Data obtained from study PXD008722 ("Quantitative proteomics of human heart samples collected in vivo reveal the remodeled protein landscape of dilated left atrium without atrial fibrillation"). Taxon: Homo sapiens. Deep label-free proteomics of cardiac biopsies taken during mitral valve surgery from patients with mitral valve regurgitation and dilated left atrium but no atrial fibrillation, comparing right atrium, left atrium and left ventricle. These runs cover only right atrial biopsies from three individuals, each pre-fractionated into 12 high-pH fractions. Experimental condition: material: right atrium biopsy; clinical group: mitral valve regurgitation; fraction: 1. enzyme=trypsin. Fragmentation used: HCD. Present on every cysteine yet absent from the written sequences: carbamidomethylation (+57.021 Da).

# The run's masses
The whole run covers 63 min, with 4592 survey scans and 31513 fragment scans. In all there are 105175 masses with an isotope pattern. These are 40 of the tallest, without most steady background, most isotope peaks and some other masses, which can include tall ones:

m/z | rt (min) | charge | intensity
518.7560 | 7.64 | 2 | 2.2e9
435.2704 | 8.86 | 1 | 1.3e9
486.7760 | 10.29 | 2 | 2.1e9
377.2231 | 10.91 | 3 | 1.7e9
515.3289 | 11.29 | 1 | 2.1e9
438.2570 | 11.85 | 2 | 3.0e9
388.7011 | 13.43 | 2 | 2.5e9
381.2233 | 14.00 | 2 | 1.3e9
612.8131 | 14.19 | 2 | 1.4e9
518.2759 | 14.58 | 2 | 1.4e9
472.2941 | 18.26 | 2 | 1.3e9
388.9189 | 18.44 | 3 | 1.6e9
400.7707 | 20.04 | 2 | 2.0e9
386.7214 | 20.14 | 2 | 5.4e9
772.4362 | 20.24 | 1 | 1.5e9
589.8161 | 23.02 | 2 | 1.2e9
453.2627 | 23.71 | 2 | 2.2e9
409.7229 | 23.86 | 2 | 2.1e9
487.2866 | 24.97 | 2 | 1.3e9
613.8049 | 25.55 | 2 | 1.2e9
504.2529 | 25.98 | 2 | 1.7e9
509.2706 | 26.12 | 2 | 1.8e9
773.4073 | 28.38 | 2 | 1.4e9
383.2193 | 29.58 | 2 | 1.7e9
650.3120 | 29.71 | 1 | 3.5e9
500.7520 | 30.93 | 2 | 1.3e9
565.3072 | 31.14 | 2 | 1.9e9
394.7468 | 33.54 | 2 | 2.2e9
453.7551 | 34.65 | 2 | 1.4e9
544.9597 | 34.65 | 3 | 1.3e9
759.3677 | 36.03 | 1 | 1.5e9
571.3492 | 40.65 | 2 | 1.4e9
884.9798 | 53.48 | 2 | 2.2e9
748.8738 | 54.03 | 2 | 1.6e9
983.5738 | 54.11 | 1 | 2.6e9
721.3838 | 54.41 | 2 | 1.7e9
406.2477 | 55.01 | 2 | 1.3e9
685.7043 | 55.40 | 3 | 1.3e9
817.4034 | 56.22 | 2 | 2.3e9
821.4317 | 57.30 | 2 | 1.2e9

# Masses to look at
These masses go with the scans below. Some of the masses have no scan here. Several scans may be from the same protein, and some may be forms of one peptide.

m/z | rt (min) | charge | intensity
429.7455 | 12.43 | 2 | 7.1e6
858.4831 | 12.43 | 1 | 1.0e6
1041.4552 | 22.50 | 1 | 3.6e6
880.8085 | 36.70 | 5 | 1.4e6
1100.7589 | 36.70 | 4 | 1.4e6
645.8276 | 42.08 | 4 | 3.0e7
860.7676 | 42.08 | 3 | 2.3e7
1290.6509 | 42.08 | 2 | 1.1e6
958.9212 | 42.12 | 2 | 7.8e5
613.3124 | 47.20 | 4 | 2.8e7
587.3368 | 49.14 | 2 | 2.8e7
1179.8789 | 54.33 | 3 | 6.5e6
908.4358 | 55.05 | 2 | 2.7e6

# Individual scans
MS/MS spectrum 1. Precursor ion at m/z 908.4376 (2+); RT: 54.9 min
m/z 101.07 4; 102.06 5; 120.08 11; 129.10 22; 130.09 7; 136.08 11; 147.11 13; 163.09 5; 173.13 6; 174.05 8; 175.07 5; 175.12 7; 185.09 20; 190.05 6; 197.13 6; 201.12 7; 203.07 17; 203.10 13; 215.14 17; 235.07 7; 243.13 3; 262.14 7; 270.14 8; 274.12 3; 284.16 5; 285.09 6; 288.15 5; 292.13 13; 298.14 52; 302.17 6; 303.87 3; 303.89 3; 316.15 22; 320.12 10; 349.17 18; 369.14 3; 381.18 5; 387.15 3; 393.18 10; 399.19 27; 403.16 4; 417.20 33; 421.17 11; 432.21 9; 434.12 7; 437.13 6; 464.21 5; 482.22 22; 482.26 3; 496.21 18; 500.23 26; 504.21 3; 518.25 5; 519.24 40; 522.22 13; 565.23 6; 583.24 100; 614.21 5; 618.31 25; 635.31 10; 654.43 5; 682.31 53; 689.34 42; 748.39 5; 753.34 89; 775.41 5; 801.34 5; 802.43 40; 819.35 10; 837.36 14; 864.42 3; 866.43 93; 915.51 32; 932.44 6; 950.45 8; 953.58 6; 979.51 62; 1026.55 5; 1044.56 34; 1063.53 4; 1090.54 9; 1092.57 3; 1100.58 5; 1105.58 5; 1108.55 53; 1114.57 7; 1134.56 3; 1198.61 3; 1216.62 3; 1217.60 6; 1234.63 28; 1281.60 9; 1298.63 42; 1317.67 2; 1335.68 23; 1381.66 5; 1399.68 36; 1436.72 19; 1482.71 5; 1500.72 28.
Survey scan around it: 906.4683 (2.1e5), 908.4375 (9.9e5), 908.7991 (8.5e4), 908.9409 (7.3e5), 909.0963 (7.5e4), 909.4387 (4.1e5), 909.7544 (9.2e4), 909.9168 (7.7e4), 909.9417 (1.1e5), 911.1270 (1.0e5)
Suggested sequence: DSITTW[Trp->Kynurenin]EILAVSM[Oxidation]SDK
Reliability: 90%
Source protein: Complement C3 (C3, P01024)
Assignments: immonium E (102.06) | y1-18 (129.10) | y1-17 (130.09) | y1 (147.11) | internal-SI-28 (173.13) | a2 (175.07) | internal-TT-18 (185.09) | internal-IT-18 (197.13) | internal-SI (201.12) | b2 (203.07) | internal-TT (203.10) | internal-IT (215.14) | internal-SM[Oxidation] (235.07) | internal-EI (243.13) | y2 (262.14) | internal-TW[Trp->Kynurenin]-18 (274.12) | internal-SIT-18 (284.16) | a3 (288.15) | internal-TW[Trp->Kynurenin] (292.13) | b3-18 (298.14) | internal-SIT (302.17) | b3 (316.15) | internal-W[Trp->Kynurenin]E (320.12) | y3 (349.17) | internal-TTW[Trp->Kynurenin] (393.18) | b4-18 (399.19) | internal-TW[Trp->Kynurenin]E-18 (403.16) | b4 (417.20) | internal-TW[Trp->Kynurenin]E (421.17) | y4-64 (432.21) | internal-SM[Oxidation]SD (437.13) | y4 (496.21) | b5-18 (500.23) | b5 (518.25) | y5-64 (519.24) | internal-TTW[Trp->Kynurenin]E (522.22) | y5-18 (565.23) | y5 (583.24) | y6-64 (618.31) | y6 (682.31) | y7-64 (689.34) | y7 (753.34) | y8-64 (802.43) | b7-18 (819.35) | b7 (837.36) | y8 (866.43) | y9-64 (915.51) | b8-18 (932.44) | b8 (950.45) | y9 (979.51) | y10-64 (1044.56) | b9 (1063.53) | y10-18 (1090.54) | y10 (1108.55) | b10 (1134.56) | y11-64 (1234.63) | y11-17 (1281.60) | y11 (1298.63) | y12-64 (1335.68) | y12-18 (1381.66) | y12 (1399.68) | y13-64 (1436.72) | y13-18 (1482.71) | y13 (1500.72)

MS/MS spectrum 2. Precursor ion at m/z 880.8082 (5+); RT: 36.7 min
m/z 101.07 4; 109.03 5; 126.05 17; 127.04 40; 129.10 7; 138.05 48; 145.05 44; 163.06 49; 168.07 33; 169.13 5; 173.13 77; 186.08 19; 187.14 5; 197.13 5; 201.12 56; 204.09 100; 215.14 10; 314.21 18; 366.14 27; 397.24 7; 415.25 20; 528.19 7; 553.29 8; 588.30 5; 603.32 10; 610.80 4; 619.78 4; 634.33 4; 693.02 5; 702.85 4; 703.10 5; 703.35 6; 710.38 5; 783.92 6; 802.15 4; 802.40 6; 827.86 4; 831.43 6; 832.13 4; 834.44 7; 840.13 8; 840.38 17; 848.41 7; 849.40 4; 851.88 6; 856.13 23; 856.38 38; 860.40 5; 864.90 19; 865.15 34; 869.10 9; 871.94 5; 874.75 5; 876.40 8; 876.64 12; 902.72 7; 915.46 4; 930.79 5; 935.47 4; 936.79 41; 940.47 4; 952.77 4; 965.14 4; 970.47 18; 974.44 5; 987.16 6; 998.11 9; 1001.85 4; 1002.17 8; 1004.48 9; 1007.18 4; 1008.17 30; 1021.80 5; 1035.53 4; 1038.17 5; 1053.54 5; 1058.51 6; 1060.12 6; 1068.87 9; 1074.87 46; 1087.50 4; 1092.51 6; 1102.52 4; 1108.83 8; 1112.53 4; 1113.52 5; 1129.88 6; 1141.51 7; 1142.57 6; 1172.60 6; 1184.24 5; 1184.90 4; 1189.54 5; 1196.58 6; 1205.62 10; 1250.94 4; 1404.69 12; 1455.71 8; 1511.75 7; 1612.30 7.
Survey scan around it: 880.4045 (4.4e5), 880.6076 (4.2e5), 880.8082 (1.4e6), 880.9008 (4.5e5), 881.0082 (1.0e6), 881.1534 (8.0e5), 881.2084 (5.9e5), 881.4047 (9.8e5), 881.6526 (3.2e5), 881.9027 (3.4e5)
Suggested sequence: TVLTPATNHM[Oxidation]GN[Glycan:HexNAc2Hex6]VTFTIPANREFKSEK via the M+2 peak
Reliability: 90%
Source protein: Complement C3 (C3, P01024)
Assignments: y1-18 (129.10) | oxonium HexNAc fragment (138.05) | oxonium HexNAc-2H2O (168.07) | a2 (173.13) | oxonium HexNAc-H2O (186.08) | internal-LT-28 (187.14) | internal-LT-18 (197.13) | b2 (201.12) | oxonium HexNAc (204.09) | internal-LT (215.14) | b3 (314.21) | oxonium HexHexNAc (366.14) | b4-18 (397.24) | b4 (415.25) | oxonium Hex2HexNAc (528.19) | y10^2 (603.32) | y12^2 (710.38) | y13^2 (783.92) | y14^2 (834.44) | y23^3 (869.10) | b25^3 (915.46) | y25^3 (940.47) | Y0^3 (1007.18) | Y1^3 (1074.87) | Y2^3 (1142.57) | Y3^3 (1196.58) | y10 (1205.62)

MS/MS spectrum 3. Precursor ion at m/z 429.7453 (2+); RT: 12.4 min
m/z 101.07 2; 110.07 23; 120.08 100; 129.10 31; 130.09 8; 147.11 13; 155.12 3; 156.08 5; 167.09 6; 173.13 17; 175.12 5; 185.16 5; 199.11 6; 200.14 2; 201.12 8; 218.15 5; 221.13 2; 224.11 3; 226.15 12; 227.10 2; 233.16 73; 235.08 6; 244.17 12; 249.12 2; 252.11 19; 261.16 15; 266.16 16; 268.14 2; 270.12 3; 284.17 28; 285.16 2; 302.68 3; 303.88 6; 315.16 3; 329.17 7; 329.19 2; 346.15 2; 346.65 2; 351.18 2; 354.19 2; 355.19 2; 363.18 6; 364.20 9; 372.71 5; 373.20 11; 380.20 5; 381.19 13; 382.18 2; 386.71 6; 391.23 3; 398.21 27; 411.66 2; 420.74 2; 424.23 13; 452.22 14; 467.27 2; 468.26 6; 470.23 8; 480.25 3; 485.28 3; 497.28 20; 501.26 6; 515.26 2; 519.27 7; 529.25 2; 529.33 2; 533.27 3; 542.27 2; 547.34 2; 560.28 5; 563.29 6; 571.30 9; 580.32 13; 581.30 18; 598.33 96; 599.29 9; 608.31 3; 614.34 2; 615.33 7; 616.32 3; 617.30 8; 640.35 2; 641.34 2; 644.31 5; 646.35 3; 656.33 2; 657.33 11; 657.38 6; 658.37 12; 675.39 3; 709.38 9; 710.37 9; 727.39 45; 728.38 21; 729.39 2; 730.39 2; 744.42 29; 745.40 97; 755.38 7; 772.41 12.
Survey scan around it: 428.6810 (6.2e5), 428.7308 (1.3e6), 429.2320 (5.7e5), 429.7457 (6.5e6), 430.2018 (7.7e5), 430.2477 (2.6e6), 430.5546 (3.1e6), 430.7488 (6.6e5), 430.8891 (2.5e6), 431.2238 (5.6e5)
Suggested sequence: IFTVNHK
Reliability: 95%
Source protein: Complement C3 (C3, P01024)
Assignments: immonium H (110.07) | immonium F (120.08) | y1-18 (129.10) | y1-17 (130.09) | y1 (147.11) | internal-TV-28 (173.13) | internal-TV (201.12) | internal-FT-28 (221.13) | internal-NH-28 (224.11) | a2 (233.16) | internal-FT (249.12) | internal-NH (252.11) | b2 (261.16) | y2-18 (266.16) | y2 (284.17) | internal-TVN (315.16) | internal-VNH (351.18) | y6-18^2 (364.20) | y6^2 (373.20) | y3-18 (380.20) | y3-17 (381.19) | y3 (398.21) | prec-18^2 (420.74) | internal-TVNH (452.22) | y4-17 (480.25) | y4 (497.28) | y5-18 (580.32) | y5-17 (581.30) | y5 (598.33) | y6-18 (727.39) | y6 (745.40)

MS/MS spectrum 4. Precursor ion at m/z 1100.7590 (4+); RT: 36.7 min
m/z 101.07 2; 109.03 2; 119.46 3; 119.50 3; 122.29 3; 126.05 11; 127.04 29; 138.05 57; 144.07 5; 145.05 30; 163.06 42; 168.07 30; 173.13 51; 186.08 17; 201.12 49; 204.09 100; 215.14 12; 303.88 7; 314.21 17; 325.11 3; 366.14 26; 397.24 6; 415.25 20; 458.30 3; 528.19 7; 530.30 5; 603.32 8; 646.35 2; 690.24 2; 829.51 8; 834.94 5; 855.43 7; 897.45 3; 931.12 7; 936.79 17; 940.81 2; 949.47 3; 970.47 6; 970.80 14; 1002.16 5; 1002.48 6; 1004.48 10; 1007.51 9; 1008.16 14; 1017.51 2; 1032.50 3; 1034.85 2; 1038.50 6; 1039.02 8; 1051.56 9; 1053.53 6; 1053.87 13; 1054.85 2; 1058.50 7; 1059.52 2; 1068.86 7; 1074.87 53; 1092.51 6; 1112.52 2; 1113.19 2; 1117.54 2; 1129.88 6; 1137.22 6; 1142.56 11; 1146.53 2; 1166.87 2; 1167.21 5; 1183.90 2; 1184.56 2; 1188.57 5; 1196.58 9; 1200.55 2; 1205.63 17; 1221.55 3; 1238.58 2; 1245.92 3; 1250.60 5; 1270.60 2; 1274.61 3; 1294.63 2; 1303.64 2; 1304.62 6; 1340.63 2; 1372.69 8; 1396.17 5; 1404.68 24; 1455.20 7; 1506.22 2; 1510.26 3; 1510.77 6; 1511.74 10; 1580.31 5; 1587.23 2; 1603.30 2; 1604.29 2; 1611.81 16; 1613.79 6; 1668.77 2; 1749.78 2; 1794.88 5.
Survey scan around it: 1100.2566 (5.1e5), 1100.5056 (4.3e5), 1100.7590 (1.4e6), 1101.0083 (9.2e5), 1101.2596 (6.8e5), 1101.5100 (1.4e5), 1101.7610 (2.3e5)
Suggested sequence: no reliable match

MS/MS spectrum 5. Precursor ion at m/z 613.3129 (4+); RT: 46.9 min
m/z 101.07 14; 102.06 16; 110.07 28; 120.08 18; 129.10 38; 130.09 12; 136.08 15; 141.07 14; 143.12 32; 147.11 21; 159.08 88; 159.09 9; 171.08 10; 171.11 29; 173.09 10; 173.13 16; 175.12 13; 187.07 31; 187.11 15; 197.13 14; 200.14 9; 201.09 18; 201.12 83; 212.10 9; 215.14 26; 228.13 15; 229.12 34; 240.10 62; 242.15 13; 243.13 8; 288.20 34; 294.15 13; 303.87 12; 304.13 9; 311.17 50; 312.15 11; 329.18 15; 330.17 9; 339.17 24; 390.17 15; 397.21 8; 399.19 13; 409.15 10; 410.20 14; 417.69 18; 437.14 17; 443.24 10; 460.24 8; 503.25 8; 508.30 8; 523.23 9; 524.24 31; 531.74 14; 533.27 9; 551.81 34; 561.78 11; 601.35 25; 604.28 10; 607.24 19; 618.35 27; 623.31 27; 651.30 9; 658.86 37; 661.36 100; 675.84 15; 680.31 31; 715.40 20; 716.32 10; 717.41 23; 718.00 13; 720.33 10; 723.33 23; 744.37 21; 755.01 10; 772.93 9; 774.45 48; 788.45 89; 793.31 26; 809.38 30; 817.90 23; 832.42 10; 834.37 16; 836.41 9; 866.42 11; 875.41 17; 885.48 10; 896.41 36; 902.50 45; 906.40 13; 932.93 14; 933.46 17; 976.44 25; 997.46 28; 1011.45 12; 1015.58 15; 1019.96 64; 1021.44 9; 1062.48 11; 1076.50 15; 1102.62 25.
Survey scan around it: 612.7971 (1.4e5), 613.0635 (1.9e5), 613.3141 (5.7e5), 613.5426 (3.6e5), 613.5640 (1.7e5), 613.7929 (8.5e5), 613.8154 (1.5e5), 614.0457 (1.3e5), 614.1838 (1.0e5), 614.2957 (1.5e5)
Suggested sequence: DAPDHQELNLDVSLQLPSRSSK via the M+1 peak
Reliability: 95%
Source protein: Complement C3 (C3, P01024)
Assignments: immonium Q (101.07) | immonium E (102.06) | immonium H (110.07) | y1-18 (129.10) | y1-17 (130.09) | y1 (147.11) | a2 (159.08) | b2 (187.07) | internal-SLQ-18 (311.17) | internal-SLQ (329.18) | y8-17^2 (443.24) | y9^2 (508.30) | y10^2 (551.81) | y11^2 (601.35) | internal-PDHQE (607.24) | y12^2 (658.86) | y6 (661.36) | y13^2 (715.40) | internal-PDHQEL (720.33) | y7 (774.45) | b7 (793.31) | y8-17 (885.48) | y8 (902.50) | b8 (906.40) | y9 (1015.58) | y10 (1102.62)

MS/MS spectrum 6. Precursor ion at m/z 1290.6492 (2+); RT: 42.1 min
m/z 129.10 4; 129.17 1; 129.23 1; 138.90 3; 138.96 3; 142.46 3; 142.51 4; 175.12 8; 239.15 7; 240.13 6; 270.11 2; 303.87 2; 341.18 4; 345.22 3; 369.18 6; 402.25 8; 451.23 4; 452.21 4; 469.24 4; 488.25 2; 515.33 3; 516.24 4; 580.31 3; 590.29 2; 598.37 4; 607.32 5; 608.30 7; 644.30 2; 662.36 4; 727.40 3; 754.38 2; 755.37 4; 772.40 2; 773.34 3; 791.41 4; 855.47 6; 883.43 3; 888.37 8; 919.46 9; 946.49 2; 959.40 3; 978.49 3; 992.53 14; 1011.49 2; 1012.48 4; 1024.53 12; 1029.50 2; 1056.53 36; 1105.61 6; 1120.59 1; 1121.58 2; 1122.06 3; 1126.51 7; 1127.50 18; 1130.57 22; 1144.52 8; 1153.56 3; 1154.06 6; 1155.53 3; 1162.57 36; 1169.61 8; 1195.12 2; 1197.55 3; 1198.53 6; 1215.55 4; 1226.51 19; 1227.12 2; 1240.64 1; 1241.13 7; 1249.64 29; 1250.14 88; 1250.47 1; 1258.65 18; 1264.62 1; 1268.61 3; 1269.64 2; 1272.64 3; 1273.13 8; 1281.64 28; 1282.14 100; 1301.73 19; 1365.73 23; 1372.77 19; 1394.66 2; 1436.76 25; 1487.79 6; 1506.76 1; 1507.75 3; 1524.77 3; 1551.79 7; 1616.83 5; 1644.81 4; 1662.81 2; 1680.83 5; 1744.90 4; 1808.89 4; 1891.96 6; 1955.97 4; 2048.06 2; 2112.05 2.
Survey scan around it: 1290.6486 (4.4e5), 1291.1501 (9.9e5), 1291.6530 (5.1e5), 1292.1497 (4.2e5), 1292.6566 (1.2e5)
Suggested sequence: QKPDGVFQEDAPVIHQEM[Oxidation]IGGLR
Reliability: 99%
Source protein: Complement C3 (C3, P01024)
Assignments: y1 (175.12) | b2-18 (239.15) | b2-17 (240.13) | internal-PDG (270.11) | internal-KPD (341.18) | y3 (345.22) | internal-PDGV (369.18) | y4 (402.25) | b4-18 (451.23) | b4-17 (452.21) | b4 (469.24) | y5 (515.33) | internal-PDGVF (516.24) | y6-64 (598.37) | b6-18 (607.32) | b6-17 (608.30) | internal-PDGVFQ (644.30) | y6 (662.36) | y7-64 (727.40) | b7-18 (754.38) | b7-17 (755.37) | b7 (772.40) | y7 (791.41) | y8-64 (855.47) | b8-17 (883.43) | y8 (919.46) | y17-64^2 (946.49) | y17^2 (978.49) | y9-64 (992.53) | b9-18 (1011.49) | b9-17 (1012.48) | b9 (1029.50) | y9 (1056.53) | y10-64 (1105.61) | b10-18 (1126.51) | b10-17 (1127.50) | y21-64^2 (1130.57) | b10 (1144.52) | y21-18^2 (1153.56) | y21-17^2 (1154.06) | y21^2 (1162.57) | y10 (1169.61) | b11-18 (1197.55) | b11-17 (1198.53) | b11 (1215.55) | prec-64^2 (1258.65) | prec-18^2 (1281.64) | prec-17^2 (1282.14) | y12-64 (1301.73) | y12 (1365.73) | y13-64 (1372.77) | b13-17 (1394.66) | y13 (1436.76) | y14-64 (1487.79) | b14-18 (1506.76) | b14-17 (1507.75) | b14 (1524.77) | y14 (1551.79) | y15-64 (1616.83) | b15-17 (1644.81) | y15-18 (1662.81) | y15 (1680.83) | y16-64 (1744.90) | y16 (1808.89) | y17-64 (1891.96) | y17 (1955.97) | y19-64 (2048.06) | y19 (2112.05)

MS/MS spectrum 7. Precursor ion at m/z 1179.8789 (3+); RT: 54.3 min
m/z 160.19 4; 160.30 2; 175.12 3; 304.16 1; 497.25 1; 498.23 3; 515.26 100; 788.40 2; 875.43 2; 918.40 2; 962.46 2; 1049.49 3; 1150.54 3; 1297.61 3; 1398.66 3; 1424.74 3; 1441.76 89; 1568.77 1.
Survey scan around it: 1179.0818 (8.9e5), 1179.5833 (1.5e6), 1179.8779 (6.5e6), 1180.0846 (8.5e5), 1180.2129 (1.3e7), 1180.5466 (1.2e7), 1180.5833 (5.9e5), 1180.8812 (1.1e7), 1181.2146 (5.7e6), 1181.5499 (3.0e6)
Suggested sequence: ADIGCTPGSGKDYAGVFSDAGLTFTSSSGQQTAQR
Reliability: 90%
Source protein: Complement C3 (C3, P01024)
Assignments: y1 (175.12) | y7 (788.40) | y8 (875.43) | y9 (962.46) | y10 (1049.49) | y11 (1150.54) | y12 (1297.61) | y13 (1398.66) | y15 (1568.77)

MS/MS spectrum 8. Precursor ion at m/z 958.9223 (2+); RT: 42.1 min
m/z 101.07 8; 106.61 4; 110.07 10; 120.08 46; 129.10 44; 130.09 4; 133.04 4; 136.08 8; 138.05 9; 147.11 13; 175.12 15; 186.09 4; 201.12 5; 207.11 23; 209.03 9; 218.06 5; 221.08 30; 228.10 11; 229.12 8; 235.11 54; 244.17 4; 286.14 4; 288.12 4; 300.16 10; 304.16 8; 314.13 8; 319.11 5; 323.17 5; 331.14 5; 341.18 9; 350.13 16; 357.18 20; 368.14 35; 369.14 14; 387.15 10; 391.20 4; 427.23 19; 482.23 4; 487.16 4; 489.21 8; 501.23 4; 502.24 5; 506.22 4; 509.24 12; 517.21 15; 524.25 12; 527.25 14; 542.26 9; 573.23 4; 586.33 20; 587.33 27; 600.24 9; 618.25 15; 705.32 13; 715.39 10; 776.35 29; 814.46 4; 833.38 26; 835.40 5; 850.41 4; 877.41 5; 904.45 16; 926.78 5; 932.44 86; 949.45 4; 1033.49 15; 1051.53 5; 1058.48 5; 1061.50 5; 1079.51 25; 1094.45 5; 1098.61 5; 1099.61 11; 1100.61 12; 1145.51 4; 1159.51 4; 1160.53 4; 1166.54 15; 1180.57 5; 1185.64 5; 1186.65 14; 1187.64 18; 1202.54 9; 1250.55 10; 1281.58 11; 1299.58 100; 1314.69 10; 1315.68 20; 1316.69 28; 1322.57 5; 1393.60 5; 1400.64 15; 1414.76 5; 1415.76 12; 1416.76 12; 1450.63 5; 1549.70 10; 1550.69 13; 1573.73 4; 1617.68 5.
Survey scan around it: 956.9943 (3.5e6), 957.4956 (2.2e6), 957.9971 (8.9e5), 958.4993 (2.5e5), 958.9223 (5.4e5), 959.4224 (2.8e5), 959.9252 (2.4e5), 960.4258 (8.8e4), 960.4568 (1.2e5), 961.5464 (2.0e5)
Suggested sequence: ADIGCTPGSGKDYAGVFSD
Reliability: 99%
Source protein: Complement C3 (C3, P01024)
Assignments: immonium F (120.08) | immonium C(cam) (133.04) | immonium Y (136.08) | y2 (221.08) | internal-DIG (286.14) | b3 (300.16) | internal-GVF (304.16) | internal-GCT (319.11) | internal-IGC (331.14) | y3-18 (350.13) | b4 (357.18) | y3 (368.14) | internal-YAGV (391.20) | internal-PGSGK (427.23) | a5 (489.21) | y9^2 (501.23) | y5-18 (506.22) | b5 (517.21) | internal-PGSGKD (542.26) | b6-18 (600.24) | b6 (618.25) | y10 (1058.48) | y11 (1145.51) | b12 (1159.51) | y12 (1202.54) | y13-18 (1281.58) | y13 (1299.58) | b13 (1322.57) | b14 (1393.60) | y14 (1400.64) | b15 (1450.63) | b16 (1549.70) | b16 isotope (1550.69) | y16 (1617.68)

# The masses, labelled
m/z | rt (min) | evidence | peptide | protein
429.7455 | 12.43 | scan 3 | IFTVNHK | C3
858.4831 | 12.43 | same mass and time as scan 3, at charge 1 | IFTVNHK | C3
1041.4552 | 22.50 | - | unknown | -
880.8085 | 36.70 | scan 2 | TVLTPATNHM[Oxidation]GN[Glycan:HexNAc2Hex6]VTFTIPANREFKSEK via the M+2 peak | C3
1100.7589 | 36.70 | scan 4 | unknown | -
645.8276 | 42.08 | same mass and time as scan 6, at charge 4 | QKPDGVFQEDAPVIHQEM[Oxidation]IGGLR | C3
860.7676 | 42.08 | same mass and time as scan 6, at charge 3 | QKPDGVFQEDAPVIHQEM[Oxidation]IGGLR | C3
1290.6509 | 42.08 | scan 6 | QKPDGVFQEDAPVIHQEM[Oxidation]IGGLR | C3
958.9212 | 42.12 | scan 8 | ADIGCTPGSGKDYAGVFSD | C3
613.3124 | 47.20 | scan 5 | DAPDHQELNLDVSLQLPSRSSK via the M+1 peak | C3
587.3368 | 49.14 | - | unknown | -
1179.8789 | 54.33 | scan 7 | ADIGCTPGSGKDYAGVFSDAGLTFTSSSGQQTAQR | C3
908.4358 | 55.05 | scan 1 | DSITTW[Trp->Kynurenin]EILAVSM[Oxidation]SDK | C3

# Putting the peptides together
- Scans 1, 2, 3, 5, 6, 7 and 8: 7 peptides of Complement C3 (C3, P01024). These scans cover residues 74-100, 149-155, 623-657, 797-812, 1112-1134 and 1285-1306 of its 1663 residues.